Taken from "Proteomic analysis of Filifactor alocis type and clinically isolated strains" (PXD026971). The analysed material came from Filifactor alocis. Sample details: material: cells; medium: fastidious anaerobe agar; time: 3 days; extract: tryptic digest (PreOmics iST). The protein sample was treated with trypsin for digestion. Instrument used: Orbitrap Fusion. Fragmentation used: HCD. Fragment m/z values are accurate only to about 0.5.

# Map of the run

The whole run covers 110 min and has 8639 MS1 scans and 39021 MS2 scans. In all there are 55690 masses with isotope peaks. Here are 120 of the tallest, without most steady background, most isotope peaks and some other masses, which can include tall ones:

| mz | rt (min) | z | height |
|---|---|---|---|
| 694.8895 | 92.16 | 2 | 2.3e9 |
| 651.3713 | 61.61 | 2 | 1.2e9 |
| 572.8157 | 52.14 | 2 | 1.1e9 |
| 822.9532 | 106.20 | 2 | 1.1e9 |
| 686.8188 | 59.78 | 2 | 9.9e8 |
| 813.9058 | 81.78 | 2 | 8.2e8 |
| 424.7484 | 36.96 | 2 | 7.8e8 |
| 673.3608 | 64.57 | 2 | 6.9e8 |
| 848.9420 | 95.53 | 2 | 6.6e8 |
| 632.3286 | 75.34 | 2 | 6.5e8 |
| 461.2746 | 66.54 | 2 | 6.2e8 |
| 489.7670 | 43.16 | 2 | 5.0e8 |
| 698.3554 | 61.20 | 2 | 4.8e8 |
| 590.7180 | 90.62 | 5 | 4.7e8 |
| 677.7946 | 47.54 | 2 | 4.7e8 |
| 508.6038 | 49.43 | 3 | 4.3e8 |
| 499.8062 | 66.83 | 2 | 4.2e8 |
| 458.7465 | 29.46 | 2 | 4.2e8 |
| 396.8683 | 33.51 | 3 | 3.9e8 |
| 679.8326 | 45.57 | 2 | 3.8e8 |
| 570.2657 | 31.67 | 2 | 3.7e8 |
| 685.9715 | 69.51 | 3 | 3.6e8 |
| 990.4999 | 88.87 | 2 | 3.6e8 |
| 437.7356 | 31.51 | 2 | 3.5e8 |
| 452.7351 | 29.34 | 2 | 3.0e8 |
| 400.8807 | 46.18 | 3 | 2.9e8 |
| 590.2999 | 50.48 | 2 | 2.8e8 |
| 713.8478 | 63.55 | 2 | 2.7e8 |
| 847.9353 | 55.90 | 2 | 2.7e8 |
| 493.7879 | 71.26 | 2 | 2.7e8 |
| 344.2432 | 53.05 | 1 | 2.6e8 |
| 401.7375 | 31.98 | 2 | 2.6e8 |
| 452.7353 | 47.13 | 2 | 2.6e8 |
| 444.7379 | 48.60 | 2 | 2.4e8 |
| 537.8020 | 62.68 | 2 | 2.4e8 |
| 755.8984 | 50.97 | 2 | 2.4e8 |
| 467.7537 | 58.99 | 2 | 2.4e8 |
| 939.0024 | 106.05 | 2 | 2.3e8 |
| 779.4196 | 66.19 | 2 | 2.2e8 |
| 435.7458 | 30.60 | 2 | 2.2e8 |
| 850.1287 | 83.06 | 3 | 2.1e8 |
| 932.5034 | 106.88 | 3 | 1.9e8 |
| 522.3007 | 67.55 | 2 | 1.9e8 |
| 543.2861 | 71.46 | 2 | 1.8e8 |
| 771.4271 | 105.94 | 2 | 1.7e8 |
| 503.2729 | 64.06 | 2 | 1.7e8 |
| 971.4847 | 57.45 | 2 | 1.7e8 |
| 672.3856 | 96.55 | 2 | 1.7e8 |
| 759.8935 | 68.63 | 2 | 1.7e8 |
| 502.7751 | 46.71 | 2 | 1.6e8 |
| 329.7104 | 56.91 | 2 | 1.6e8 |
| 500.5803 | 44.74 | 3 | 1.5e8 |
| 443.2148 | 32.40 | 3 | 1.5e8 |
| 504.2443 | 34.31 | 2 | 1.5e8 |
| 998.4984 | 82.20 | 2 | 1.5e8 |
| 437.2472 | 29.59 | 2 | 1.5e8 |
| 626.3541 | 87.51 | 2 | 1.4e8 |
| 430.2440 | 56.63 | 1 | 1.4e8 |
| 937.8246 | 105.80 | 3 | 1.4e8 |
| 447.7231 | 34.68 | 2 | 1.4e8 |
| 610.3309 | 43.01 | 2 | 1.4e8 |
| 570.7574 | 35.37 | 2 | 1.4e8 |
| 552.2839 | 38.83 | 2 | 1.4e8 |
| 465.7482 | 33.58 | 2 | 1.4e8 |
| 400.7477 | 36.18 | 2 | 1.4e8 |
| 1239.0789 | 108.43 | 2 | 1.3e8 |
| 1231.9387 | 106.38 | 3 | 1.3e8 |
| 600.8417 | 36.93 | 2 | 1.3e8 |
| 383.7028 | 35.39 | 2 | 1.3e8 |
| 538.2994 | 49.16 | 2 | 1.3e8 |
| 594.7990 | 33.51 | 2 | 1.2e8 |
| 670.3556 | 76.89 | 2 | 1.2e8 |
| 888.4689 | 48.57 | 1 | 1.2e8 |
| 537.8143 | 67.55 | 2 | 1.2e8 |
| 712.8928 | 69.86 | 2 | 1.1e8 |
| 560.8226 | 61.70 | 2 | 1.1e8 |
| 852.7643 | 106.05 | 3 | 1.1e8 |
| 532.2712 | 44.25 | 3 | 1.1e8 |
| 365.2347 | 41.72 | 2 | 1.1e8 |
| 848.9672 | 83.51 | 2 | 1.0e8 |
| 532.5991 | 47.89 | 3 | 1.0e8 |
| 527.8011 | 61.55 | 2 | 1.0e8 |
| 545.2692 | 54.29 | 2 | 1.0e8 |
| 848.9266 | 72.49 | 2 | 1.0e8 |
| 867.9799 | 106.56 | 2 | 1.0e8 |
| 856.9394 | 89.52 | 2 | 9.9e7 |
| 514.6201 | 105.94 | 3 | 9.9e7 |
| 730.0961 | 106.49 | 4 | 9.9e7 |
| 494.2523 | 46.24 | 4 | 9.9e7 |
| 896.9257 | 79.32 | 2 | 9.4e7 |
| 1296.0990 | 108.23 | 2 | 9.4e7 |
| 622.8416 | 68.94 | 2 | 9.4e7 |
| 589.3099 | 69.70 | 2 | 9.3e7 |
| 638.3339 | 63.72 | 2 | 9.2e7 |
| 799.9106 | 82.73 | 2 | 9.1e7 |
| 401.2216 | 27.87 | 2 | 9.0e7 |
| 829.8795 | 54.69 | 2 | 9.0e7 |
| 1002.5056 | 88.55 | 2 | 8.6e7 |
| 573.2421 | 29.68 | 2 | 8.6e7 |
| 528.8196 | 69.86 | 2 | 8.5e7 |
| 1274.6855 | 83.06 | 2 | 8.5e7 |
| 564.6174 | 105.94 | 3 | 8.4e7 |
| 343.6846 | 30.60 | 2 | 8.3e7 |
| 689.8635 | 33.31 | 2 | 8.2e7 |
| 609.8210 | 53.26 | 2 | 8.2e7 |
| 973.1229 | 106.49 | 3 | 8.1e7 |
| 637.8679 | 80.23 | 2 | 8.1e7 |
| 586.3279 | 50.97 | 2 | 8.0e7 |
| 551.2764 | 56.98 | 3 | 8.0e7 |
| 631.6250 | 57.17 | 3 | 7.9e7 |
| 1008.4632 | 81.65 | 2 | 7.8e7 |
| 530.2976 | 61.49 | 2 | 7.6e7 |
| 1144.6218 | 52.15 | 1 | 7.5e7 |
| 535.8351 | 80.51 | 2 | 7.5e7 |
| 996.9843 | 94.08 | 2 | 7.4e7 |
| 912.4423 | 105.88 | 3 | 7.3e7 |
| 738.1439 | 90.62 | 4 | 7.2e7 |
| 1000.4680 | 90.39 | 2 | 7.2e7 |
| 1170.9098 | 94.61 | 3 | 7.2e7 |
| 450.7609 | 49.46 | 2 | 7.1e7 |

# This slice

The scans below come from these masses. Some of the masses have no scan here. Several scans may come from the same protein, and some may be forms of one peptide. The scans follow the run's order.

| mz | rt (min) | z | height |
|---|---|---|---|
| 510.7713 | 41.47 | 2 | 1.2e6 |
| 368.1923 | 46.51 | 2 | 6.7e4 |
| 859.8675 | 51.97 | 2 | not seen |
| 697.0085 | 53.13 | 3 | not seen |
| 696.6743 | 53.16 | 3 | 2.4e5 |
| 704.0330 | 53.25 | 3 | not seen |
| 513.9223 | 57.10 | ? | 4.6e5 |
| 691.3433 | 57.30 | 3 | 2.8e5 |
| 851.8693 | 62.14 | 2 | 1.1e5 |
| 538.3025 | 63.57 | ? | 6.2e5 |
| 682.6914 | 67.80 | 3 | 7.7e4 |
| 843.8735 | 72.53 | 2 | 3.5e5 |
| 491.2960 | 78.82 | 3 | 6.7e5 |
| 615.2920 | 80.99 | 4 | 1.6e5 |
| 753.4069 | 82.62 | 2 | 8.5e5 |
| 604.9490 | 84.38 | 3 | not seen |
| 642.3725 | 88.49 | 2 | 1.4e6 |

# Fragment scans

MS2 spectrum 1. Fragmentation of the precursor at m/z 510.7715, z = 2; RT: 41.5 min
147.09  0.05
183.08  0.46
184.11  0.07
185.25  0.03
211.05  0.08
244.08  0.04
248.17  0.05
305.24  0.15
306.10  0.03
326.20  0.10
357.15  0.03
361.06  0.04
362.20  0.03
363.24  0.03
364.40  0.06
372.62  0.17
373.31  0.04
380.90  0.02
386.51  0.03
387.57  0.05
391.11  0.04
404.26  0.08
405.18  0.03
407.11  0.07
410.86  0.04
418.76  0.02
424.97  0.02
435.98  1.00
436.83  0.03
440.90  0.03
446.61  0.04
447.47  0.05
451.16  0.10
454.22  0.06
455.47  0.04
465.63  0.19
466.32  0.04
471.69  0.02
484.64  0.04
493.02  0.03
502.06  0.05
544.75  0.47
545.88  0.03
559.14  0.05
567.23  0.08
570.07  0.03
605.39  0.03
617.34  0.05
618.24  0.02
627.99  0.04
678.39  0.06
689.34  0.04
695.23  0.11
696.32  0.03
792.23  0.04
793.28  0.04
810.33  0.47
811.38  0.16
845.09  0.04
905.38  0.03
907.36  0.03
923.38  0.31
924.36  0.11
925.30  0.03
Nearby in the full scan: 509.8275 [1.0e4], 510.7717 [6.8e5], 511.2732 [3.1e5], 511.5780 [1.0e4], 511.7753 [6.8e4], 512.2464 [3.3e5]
Fragment matches:
* 147.09 = y1 +K
* 248.17 = y2 +T
* 305.24 = y3 +G
* 404.26 = y4 +V
* 567.23 = y5 +Y
* 695.23 = y6 +Q
* 810.33 = y7 +D
* 923.38 = y8 +L
* 211.05 = b2 +PL
* 326.20 = b3 +D
* 454.22 = b4 +Q
* 617.34 = b5 +Y
* 678.39 = y6-NH3
* 905.38 = y8-H2O
* 183.08 = a2
* 618.24 = b5 isotope
* 696.32 = y6 isotope
* 811.38 = y7 isotope
* 924.36 = y8 isotope
Hits:
* PLDQYVGTK, probability 99%

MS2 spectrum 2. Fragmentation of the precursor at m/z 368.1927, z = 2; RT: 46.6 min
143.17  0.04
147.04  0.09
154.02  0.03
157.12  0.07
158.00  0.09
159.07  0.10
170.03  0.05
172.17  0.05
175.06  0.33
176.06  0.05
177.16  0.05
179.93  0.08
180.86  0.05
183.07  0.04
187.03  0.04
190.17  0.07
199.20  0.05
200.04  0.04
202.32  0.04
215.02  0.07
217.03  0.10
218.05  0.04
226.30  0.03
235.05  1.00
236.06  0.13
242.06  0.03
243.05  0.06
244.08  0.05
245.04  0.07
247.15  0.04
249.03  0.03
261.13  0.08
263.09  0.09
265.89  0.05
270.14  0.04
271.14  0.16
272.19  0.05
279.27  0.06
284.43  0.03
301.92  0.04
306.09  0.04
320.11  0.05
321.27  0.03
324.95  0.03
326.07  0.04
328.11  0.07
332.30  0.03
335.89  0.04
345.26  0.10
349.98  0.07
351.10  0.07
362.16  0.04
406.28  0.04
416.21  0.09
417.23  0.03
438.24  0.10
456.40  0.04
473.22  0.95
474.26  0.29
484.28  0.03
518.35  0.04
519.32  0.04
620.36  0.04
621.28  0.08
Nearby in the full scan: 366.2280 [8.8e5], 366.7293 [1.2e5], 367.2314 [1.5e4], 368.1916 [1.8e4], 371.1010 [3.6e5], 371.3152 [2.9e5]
Fragment matches:
* 175.06 = y1 +R
* 345.26 = y3 +GL
* 416.21 = y4 +A
* 473.22 = y5 +G
* 620.36 = y6 +F
* 263.09 = b2 +DF
* 320.11 = b3 +G
* 158.00 = y1-NH3
* 270.14 = y2-H2O
* 271.14 = y2-NH3
* 328.11 = y3-NH3
* 245.04 = b2-H2O
* 235.05 = a2
* 417.23 = y4 isotope
* 474.26 = y5 isotope
Hits:
* DFGAGLR, probability 98%

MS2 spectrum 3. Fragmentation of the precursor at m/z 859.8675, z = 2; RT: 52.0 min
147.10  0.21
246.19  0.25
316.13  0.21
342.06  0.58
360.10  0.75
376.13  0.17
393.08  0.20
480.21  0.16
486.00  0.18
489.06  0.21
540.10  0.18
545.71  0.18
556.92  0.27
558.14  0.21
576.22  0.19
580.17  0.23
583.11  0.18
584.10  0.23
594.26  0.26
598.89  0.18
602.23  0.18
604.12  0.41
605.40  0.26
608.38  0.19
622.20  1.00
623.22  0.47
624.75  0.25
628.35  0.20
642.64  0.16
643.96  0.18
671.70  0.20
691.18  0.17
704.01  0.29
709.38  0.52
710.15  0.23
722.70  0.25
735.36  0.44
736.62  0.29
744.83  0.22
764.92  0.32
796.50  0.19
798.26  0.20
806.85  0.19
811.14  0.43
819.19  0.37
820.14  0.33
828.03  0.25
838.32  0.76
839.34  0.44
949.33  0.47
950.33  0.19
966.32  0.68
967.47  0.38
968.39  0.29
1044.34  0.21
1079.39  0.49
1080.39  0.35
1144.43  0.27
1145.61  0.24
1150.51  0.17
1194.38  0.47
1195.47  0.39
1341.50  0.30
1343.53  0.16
Fragment matches:
* 147.10 = y1 +K
* 246.19 = y2 +V
* 393.08 = y3 +F
* 480.21 = y4 +S
* 594.26 = y5 +N
* 709.38 = y6 +D
* 838.32 = y7 +E
* 966.32 = y8 +Q
* 1079.39 = y9 +L
* 540.10 = y9++
* 1194.38 = y10 +D
* 1341.50 = y11 +M[+15.9949]
* 671.70 = y11++
* 744.83 = y12++ +M[+15.9949]
* 376.13 = y3-NH3
* 576.22 = y5-H2O
* 691.18 = y6-H2O
* 949.33 = y8-NH3
* 360.10 = b3-H2O
* 839.34 = y7 isotope
* 950.33 = y8-NH3 isotope
* 967.47 = y8 isotope
* 1080.39 = y9 isotope
* 1195.47 = y10 isotope
Hits:
* ETM[+15.9949]M[+15.9949]DLQEDNSFVK, probability 99%

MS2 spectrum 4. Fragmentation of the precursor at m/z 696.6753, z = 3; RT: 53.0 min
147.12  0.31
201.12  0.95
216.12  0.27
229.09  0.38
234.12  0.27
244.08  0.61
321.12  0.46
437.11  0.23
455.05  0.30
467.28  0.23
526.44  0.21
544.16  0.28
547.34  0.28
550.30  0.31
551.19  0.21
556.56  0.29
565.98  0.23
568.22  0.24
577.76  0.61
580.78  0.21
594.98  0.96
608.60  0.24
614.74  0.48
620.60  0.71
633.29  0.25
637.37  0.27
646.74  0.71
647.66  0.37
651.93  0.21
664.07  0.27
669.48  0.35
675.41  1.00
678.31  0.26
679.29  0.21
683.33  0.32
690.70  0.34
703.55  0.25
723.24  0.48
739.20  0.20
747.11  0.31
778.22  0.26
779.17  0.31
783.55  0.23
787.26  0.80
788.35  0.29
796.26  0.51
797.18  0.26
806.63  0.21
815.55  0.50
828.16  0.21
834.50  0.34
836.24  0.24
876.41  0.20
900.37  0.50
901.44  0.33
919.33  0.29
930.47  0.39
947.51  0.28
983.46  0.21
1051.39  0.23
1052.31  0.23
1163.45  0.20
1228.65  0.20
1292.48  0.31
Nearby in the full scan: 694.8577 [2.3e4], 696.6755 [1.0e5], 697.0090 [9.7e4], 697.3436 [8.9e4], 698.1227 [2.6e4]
Fragment matches:
* 147.12 = y1 +K
* 234.12 = y2 +S
* 321.12 = y3 +S
* 787.26 = y7
* 900.37 = y8 +I
* 1292.48 = y12
* 646.74 = y12++
* 703.55 = y13++ +I
* 747.11 = y14++ +S
* 815.55 = y15++ +H
* 544.16 = y15+++
* 577.76 = y16+++ +T
* 930.47 = y17++ +E
* 620.60 = y17+++
* 229.09 = b2 +DI
* 683.33 = b6
* 796.26 = b7 +I
* 1051.39 = b10 +PTG
* 526.44 = b10++
* 594.98 = b11++ +H
* 216.12 = y2-H2O
* 778.22 = b7-H2O
* 201.12 = a2
* 568.22 = a5
* 690.70 = prec-H2O+++
* 788.35 = y7 isotope
* 797.18 = b7 isotope
* 901.44 = y8 isotope
Hits:
* DIETHSIPTGHIGM[+15.9949]YVSSK, probability 99%

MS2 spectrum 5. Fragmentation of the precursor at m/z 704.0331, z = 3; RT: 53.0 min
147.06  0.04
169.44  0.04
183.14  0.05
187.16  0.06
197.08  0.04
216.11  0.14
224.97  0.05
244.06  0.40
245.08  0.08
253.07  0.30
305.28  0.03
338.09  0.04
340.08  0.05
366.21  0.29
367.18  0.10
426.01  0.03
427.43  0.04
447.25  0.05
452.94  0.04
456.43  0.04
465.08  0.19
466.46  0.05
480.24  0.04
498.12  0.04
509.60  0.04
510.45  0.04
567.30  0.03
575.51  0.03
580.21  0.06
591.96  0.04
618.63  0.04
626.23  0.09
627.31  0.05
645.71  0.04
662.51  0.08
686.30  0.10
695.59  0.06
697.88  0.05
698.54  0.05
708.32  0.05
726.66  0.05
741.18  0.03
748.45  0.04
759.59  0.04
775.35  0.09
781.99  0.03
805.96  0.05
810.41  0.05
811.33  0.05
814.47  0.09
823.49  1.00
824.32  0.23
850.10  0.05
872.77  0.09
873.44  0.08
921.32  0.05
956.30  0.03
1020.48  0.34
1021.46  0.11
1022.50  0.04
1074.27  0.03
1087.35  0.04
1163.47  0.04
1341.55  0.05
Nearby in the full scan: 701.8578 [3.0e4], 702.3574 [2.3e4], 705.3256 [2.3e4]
Compared with scan 1, the neutral mass is about 1089.55 Da heavier. Recurring here: scan 1's y1, y3, y5 and y7.
Fragment matches:
* 147.06 = y1 +K
* 305.28 = y3 +GT
* 567.30 = y5 +YV
* 810.41 = y7 +DQ
* 1020.48 = y9 +PL
* 775.35 = y14++
* 823.49 = y15++ +P
* 872.77 = y16++ +V
* 253.07 = b2 +DH
* 366.21 = b3 +I
* 465.08 = b4 +V
* 708.32 = b13++
* 814.47 = y15-H2O++
* 447.25 = b4-H2O
* 338.09 = a3
* 367.18 = b3 isotope
* 1021.46 = y9 isotope
Hits:
* DHIVPPESSKPLDQYVGTK, probability 99%

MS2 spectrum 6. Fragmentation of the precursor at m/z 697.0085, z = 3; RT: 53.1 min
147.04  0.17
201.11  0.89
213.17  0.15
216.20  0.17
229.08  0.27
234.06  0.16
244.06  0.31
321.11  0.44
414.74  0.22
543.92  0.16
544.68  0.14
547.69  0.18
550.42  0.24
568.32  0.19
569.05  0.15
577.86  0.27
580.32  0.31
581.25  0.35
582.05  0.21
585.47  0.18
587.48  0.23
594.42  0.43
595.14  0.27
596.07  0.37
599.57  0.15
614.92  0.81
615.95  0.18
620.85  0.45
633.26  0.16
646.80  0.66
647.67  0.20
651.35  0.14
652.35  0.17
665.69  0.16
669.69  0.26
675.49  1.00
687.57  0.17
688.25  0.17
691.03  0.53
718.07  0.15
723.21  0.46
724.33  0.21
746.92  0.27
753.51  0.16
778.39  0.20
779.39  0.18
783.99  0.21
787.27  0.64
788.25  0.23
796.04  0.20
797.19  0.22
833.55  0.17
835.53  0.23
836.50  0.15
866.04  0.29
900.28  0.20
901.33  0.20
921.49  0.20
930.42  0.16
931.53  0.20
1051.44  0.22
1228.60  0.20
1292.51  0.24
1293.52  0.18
Fragment matches:
* 147.04 = y1 +K
* 234.06 = y2 +S
* 321.11 = y3 +S
* 787.27 = y7
* 900.28 = y8 +I
* 547.69 = y10++ +GH
* 1292.51 = y12 +PT
* 646.80 = y12++
* 746.92 = y14++ +SI
* 543.92 = y15+++ +H
* 866.04 = y16++ +T
* 577.86 = y16+++
* 930.42 = y17++ +E
* 620.85 = y17+++
* 229.08 = b2 +DI
* 596.07 = b5 +ETH
* 1051.44 = b10
* 594.42 = b11++ +H
* 651.35 = b12++ +I
* 753.51 = b14++ +GM[+15.9949]
* 921.49 = y17-H2O++
* 778.39 = b7-H2O
* 201.11 = a2
* 788.25 = y7 isotope
* 1293.52 = y12 isotope
Hits:
* DIETHSIPTGHIGM[+15.9949]YVSSK at M+1, probability 99%

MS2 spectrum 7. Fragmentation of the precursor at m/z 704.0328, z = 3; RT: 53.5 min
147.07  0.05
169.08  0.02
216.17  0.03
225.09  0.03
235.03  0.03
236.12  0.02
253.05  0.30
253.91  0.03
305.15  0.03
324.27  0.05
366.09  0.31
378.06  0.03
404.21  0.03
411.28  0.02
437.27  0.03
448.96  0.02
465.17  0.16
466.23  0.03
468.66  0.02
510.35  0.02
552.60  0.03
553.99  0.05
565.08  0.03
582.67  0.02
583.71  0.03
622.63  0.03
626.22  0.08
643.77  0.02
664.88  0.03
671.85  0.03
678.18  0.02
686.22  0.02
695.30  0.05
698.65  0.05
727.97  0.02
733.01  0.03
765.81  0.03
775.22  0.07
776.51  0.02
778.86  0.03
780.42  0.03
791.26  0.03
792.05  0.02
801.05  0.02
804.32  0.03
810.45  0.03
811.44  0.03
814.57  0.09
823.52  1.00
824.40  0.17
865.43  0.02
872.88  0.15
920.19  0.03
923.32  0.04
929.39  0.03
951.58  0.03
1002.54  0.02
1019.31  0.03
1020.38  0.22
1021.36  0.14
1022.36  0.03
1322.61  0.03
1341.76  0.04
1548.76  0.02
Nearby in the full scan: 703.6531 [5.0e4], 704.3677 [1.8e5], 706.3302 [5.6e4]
Same precursor as scan 5 and at about the same time. The peaks in common include that scan's b3, b4, y1, y3, y7, y9, y15++ and y16++.
Fragment matches:
* 147.07 = y1 +K
* 305.15 = y3 +GT
* 404.21 = y4 +V
* 695.30 = y6 +QY
* 810.45 = y7 +D
* 1020.38 = y9 +PL
* 1322.61 = y12 +SSK
* 1548.76 = y14 +PE
* 823.52 = y15++ +P
* 872.88 = y16++ +V
* 929.39 = y17++ +I
* 253.05 = b2 +DH
* 366.09 = b3 +I
* 465.17 = b4 +V
* 814.57 = y15-H2O++
* 235.03 = b2-H2O
* 225.09 = a2
* 466.23 = b4 isotope
* 1021.36 = y9 isotope
Hits:
* DHIVPPESSKPLDQYVGTK, probability 99%

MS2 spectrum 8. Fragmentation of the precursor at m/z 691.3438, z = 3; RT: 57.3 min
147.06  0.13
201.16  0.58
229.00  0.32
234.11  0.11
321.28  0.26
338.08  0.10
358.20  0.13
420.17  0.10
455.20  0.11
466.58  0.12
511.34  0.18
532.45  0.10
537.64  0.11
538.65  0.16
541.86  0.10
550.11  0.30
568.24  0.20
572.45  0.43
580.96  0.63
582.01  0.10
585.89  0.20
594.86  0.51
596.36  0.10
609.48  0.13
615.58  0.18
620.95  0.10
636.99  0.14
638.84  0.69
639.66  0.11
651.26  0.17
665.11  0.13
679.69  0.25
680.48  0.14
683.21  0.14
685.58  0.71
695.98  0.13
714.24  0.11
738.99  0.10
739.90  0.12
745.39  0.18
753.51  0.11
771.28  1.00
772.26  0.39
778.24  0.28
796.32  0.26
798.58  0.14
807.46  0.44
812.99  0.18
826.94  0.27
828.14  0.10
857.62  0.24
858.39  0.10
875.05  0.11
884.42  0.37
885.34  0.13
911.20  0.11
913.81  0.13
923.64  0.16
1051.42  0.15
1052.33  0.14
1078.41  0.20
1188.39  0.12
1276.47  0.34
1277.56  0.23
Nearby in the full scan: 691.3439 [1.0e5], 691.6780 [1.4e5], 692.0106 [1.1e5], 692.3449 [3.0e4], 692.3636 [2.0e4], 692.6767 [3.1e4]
Compared with scan 4, this peptide measures about 15.99 Da lighter. The peaks in common include scan 4's b2, b6, b7, b10, b11++, y1 and y2. Moved by the same mass, divided by the ion's charge: scan 4's y7 to 771.28, y8 to 884.42, y12 to 1276.47, y12++ to 638.84, y14++ to 738.99.
Fragment matches:
* 147.06 = y1 +K
* 234.11 = y2 +S
* 420.17 = y4 +VS
* 714.24 = y6 +MY
* 771.28 = y7 +G
* 884.42 = y8 +I
* 511.34 = y9++ +H
* 1078.41 = y10 +G
* 1276.47 = y12 +PT
* 638.84 = y12++
* 738.99 = y14++ +SI
* 807.46 = y15++ +H
* 538.65 = y15+++
* 572.45 = y16+++ +T
* 229.00 = b2 +DI
* 683.21 = b6
* 796.32 = b7 +I
* 1051.42 = b10 +PTG
* 1188.39 = b11 +H
* 594.86 = b11++
* 651.26 = b12++ +I
* 679.69 = b13++ +G
* 745.39 = b14++ +M
* 826.94 = b15++ +Y
* 778.24 = b7-H2O
* 585.89 = b11-H2O++
* 201.16 = a2
* 568.24 = a5
* 685.58 = prec-H2O+++
* 772.26 = y7 isotope
* 885.34 = y8 isotope
* 1277.56 = y12 isotope
Hits:
* DIETHSIPTGHIGMYVSSK, probability 99%

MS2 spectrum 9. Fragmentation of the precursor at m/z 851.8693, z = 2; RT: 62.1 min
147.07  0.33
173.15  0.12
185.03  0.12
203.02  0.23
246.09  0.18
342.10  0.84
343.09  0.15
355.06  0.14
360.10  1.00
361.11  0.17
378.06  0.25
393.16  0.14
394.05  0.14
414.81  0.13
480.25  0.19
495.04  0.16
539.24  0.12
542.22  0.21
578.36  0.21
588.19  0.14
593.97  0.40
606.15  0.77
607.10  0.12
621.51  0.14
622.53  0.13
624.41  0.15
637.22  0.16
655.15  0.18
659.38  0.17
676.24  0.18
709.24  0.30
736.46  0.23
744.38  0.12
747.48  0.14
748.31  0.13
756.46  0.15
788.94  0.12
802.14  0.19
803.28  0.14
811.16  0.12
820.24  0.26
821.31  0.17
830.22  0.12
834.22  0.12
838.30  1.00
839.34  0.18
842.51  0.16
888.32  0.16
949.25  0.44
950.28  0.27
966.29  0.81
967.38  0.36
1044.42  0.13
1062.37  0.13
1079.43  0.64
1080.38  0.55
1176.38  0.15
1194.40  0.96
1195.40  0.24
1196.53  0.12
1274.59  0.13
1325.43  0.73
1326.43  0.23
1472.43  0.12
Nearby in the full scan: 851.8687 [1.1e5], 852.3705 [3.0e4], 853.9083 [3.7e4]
Against scan 3, the neutral mass is about 16.00 Da lighter. Recurring here: that scan's y3, y4, y5, y6, y7, y8, y9 and y10. Shifted by that mass: scan 3's y11 to 1325.43.
Fragment matches:
* 147.07 = y1 +K
* 246.09 = y2 +V
* 393.16 = y3 +F
* 480.25 = y4 +S
* 593.97 = y5 +N
* 709.24 = y6 +D
* 838.30 = y7 +E
* 966.29 = y8 +Q
* 1079.43 = y9 +L
* 1194.40 = y10 +D
* 1325.43 = y11 +M
* 1472.43 = y12 +M[+15.9949]
* 378.06 = b3 +ETM[+15.9949]
* 820.24 = y7-H2O
* 1062.37 = y9-NH3
* 1176.38 = y10-H2O
* 360.10 = b3-H2O
* 606.15 = b5-H2O
* 203.02 = a2
* 361.11 = b3-H2O isotope
* 607.10 = b5-H2O isotope
* 821.31 = y7-H2O isotope
* 839.34 = y7 isotope
* 967.38 = y8 isotope
* 1080.38 = y9 isotope
* 1195.40 = y10 isotope
* 1326.43 = y11 isotope
Hits:
* ETM[+15.9949]MDLQEDNSFVK, probability 99%

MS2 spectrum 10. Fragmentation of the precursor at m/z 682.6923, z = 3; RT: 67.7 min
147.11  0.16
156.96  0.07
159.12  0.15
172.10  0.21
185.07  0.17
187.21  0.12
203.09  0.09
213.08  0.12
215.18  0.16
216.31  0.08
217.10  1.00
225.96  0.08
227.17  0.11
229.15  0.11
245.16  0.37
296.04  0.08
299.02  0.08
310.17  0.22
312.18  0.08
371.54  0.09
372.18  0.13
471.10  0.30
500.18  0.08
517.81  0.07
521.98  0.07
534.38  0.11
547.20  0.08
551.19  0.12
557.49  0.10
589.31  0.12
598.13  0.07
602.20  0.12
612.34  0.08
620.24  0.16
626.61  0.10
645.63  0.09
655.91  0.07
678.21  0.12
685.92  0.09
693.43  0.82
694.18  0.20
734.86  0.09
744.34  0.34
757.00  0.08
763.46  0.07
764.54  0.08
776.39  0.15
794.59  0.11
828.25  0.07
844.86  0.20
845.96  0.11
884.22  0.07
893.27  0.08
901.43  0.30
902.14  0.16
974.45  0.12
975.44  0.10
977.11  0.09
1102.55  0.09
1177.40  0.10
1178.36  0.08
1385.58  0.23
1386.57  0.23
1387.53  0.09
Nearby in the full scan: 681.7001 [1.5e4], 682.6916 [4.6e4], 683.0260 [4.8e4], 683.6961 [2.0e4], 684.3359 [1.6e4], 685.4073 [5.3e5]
Fragment matches:
* 147.11 = y1 +K
* 310.17 = y2 +Y
* 974.45 = y8
* 1102.55 = y9 +Q
* 1385.58 = y12 +PSV
* 693.43 = y12++
* 744.34 = y13++ +T
* 794.59 = y14++ +T
* 844.86 = y15++ +T
* 901.43 = y16++ +L
* 245.16 = b2 +MI
* 763.46 = y6-NH3
* 734.86 = y13-H2O++
* 227.17 = b2-H2O
* 217.10 = a2
* 1386.57 = y12 isotope
Hits:
* MILTTTPSVQGHDIIEYK, probability 99%

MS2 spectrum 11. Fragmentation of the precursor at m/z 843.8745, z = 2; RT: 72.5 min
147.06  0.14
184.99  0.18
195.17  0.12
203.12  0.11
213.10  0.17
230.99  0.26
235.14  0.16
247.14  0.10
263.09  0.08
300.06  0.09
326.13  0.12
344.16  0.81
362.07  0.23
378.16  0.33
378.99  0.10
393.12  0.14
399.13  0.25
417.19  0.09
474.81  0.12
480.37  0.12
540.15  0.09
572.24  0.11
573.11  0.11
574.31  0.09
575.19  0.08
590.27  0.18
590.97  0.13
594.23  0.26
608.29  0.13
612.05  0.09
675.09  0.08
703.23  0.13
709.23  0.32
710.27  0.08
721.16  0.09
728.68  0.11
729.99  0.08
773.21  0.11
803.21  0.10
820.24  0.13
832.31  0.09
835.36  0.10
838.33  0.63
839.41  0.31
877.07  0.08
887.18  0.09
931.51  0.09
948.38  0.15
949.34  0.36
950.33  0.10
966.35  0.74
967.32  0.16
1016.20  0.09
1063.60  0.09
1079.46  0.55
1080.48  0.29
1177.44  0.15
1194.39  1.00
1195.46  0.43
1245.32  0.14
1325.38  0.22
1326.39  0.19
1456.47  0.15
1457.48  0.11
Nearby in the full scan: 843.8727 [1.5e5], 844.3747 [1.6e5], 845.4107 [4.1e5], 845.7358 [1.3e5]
Compared with scan 9, the neutral mass is about 15.99 Da lighter. The peaks in common include scan 9's y3, y5, y6, y7, y8, y9, y10 and y11. Moved by the same mass: scan 9's b3 to 362.07, y12 to 1456.47.
Fragment matches:
* 147.06 = y1 +K
* 393.12 = y3 +FV
* 594.23 = y5 +NS
* 709.23 = y6 +D
* 838.33 = y7 +E
* 966.35 = y8 +Q
* 1079.46 = y9 +L
* 540.15 = y9++
* 1194.39 = y10 +D
* 1325.38 = y11 +M
* 1456.47 = y12 +M
* 728.68 = y12++
* 230.99 = b2 +ET
* 362.07 = b3 +M
* 721.16 = b6 +MDL
* 948.38 = y8-H2O
* 949.34 = y8-NH3
* 474.81 = y8-H2O++
* 1177.44 = y10-NH3
* 344.16 = b3-H2O
* 703.23 = b6-H2O
* 832.31 = b7-NH3
* 203.12 = a2
* 710.27 = y6 isotope
* 839.41 = y7 isotope
* 950.33 = y8-NH3 isotope
* 967.32 = y8 isotope
* 1080.48 = y9 isotope
* 1195.46 = y10 isotope
* 1326.39 = y11 isotope
* 1457.48 = y12 isotope
Hits:
* ETMMDLQEDNSFVK, probability 99%

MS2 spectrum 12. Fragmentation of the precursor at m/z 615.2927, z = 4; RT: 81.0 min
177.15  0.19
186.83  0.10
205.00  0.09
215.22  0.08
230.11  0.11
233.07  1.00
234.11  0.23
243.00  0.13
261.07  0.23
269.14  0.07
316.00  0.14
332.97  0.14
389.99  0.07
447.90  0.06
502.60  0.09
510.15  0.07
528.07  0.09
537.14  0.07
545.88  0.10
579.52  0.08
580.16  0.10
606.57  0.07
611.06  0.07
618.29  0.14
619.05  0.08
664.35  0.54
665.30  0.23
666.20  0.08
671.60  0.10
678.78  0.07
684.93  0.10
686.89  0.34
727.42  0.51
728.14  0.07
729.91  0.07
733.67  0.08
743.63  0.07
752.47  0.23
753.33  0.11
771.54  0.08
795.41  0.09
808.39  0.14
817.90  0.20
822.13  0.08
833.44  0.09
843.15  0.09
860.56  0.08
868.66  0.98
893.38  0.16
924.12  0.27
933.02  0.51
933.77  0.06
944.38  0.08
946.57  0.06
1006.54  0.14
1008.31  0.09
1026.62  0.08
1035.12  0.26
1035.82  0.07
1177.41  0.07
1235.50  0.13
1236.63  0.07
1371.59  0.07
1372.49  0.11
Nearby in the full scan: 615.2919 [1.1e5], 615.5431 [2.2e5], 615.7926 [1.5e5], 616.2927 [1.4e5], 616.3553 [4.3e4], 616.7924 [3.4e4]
Fragment matches:
* 510.15 = y4
* 664.35 = y6 +PG
* 893.38 = y8 +TK
* 1008.31 = y9 +D
* 1235.50 = y11 +LN
* 618.29 = y11++
* 1372.49 = y12 +H
* 686.89 = y12++
* 752.47 = y13++ +M
* 817.90 = y14++ +M
* 545.88 = y14+++
* 868.66 = y15++ +T
* 579.52 = y15+++
* 933.02 = y16++ +E
* 1006.54 = y17++ +F
* 671.60 = y17+++
* 1035.12 = y18++ +G
* 261.07 = b2 +FL
* 389.99 = b3 +E
* 946.57 = b16++
* 727.42 = y19-H2O+++
* 243.00 = b2-H2O
* 233.07 = a2
* 665.30 = y6 isotope
* 1236.63 = y11 isotope
Hits:
* FLEGFETMMHLNDTKPGFSEK, probability 99%

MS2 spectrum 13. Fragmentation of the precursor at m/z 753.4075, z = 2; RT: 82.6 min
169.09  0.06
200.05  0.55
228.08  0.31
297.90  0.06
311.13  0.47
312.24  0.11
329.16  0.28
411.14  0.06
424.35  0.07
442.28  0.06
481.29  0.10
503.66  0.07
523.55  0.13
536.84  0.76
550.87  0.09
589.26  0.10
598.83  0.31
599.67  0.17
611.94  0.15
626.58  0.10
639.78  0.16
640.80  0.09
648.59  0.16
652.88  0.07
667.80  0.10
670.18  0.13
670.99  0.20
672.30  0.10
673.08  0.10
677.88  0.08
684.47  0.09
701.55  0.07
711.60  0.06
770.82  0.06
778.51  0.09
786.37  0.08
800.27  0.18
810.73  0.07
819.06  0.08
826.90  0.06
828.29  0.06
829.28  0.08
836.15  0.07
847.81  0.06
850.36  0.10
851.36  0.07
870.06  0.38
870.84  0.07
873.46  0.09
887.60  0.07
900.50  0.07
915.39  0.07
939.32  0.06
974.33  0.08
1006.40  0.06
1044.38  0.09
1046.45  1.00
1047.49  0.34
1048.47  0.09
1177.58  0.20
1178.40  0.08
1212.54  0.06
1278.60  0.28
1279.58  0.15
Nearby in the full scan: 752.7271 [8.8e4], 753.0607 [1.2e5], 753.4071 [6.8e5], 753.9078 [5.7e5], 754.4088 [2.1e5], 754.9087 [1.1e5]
Fragment matches:
* 850.36 = y7
* 1046.45 = y9 +PV
* 1177.58 = y10 +M
* 589.26 = y10++
* 1278.60 = y11 +T
* 639.78 = y11++
* 228.08 = b2 +NI
* 329.16 = b3 +T
* 311.13 = b3-H2O
* 442.28 = b4-H2O
* 1212.54 = b11-H2O
* 200.05 = a2
* 851.36 = y7 isotope
* 1047.49 = y9 isotope
* 1178.40 = y10 isotope
* 1279.58 = y11 isotope
Hits:
* NITMPVLNIYAEK, probability 25%
* something unlisted, probability 75%

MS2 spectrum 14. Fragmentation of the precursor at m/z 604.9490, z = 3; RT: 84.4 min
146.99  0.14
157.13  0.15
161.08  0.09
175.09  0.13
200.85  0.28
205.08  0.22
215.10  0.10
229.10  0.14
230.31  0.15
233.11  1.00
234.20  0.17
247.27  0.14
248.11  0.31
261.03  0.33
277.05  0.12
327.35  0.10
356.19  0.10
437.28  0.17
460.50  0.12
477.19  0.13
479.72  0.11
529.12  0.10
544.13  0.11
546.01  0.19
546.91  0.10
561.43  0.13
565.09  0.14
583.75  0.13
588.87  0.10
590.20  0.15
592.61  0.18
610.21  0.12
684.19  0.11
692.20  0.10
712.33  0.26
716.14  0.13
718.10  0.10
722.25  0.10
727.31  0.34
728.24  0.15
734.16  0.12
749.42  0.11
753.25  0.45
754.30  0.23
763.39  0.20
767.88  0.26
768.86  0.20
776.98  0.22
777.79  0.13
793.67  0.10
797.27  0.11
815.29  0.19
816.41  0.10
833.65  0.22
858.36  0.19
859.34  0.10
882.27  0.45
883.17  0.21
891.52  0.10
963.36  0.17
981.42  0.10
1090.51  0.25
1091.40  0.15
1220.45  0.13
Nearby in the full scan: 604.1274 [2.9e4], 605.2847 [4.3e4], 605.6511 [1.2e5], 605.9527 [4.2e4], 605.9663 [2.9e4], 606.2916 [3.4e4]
Against scan 12, this peptide measures about 645.32 Da lighter. Recurring here: that scan's b2. Shifted by that mass, divided by the ion's charge: that scan's y8 to 248.11 (y2 here), y11 to 590.20 (y5 here), y12 to 727.31 (y6 here), y15++ to 546.01 (y9++ here), y16++ to 610.21 (y10++ here).
Fragment matches:
* 146.99 = y1 +K
* 248.11 = y2 +T
* 477.19 = y4 +ND
* 590.20 = y5 +L
* 727.31 = y6 +H
* 858.36 = y7 +M
* 1090.51 = y9 +TM
* 546.01 = y9++
* 610.21 = y10++ +E
* 712.33 = y12++ +GF
* 776.98 = y13++ +E
* 261.03 = b2 +FL
* 233.11 = a2
* 833.65 = y14++ or b14++
* 728.24 = y6 isotope
* 859.34 = y7 isotope
* 1091.40 = y9 isotope
Hits:
* FLEGFETMMHLNDTK, probability 99%

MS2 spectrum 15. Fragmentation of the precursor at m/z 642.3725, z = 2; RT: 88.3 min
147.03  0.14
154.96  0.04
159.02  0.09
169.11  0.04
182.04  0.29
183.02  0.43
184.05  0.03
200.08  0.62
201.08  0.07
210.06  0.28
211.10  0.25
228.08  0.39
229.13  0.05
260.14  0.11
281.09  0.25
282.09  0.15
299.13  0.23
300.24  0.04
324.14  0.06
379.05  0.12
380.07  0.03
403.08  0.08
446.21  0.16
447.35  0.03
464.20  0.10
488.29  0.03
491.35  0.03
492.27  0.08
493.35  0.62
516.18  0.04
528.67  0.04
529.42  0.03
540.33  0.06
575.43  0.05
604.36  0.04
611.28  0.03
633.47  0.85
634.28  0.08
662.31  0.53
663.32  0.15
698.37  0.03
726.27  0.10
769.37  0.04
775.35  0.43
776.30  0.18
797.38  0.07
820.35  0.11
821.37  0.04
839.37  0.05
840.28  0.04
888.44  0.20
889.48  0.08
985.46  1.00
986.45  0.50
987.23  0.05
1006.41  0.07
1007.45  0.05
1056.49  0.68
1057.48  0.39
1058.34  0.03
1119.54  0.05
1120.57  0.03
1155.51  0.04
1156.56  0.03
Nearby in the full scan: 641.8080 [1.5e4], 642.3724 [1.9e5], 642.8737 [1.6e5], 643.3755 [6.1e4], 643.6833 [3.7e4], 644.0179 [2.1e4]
Fragment matches:
* 147.03 = y1 +K
* 260.14 = y2 +L
* 446.21 = y3 +W
* 662.31 = y5 +SE
* 775.35 = y6 +I
* 888.44 = y7 +L
* 985.46 = y8 +P
* 493.35 = y8++
* 1056.49 = y9 +A
* 528.67 = y9++
* 228.08 = b2 +QV
* 299.13 = b3 +A
* 210.06 = b2-H2O
* 281.09 = b3-H2O
* 379.05 = b4-NH3
* 491.35 = b5-H2O
* 492.27 = b5-NH3
* 604.36 = b6-H2O
* 820.35 = b8-H2O
* 1006.41 = b9-H2O
* 1119.54 = b10-H2O
* 200.08 = a2
* 633.47 = prec-H2O++
* 159.02 = imm. W
* 380.07 = b4-NH3 isotope
* 447.35 = y3 isotope
* 663.32 = y5 isotope
* 776.30 = y6 isotope
* 889.48 = y7 isotope
* 986.45 = y8 isotope
* 1057.48 = y9 isotope
Hits:
* QVAPLISEWLK, probability 99%

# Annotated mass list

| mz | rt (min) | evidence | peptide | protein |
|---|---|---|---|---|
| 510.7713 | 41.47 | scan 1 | PLDQYVGTK | phaC |
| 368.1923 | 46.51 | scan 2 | DFGAGLR | UPF0145 protein HMPREF0389_01432 (D6GTJ4) |
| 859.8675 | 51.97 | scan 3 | ETM[+15.9949]M[+15.9949]DLQEDNSFVK | phaC |
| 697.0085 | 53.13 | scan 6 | DIETHSIPTGHIGM[+15.9949]YVSSK at M+1 | phaC |
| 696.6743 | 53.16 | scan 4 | DIETHSIPTGHIGM[+15.9949]YVSSK | phaC |
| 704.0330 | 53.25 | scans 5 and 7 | DHIVPPESSKPLDQYVGTK | phaC |
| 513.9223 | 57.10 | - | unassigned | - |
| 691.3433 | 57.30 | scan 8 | DIETHSIPTGHIGMYVSSK | phaC |
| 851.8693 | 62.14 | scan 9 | ETM[+15.9949]MDLQEDNSFVK | phaC |
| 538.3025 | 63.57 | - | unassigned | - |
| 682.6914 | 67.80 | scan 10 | MILTTTPSVQGHDIIEYK | UPF0145 protein HMPREF0389_01432 (D6GTJ4) |
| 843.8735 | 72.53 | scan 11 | ETMMDLQEDNSFVK | phaC |
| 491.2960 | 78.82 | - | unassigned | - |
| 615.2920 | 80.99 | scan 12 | FLEGFETMMHLNDTKPGFSEK | phaC |
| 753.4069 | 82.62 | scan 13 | NITMPVLNIYAEK (only a guess) | phaC, if the peptide is right |
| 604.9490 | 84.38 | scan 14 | FLEGFETMMHLNDTK | phaC |
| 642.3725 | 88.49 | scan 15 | QVAPLISEWLK | phaC |

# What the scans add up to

- Scans 1, 3, 4, 5, 6, 7, 8, 9, 11, 12, 14 and 15: 7 peptides of Poly(3-hydroxyalkanoate) polymerase subunit PhaC (phaC, D6GU11). These scans cover residues 21-41, 77-90, 299-336 and 340-350 of its 358 residues. Scan 13 may belong here too.
- Scans 2 and 10: 2 peptides of UPF0145 protein HMPREF0389_01432 (HMPREF0389_01432, D6GTJ4). These scans cover residues 1-18 and 34-40 of its 106 residues.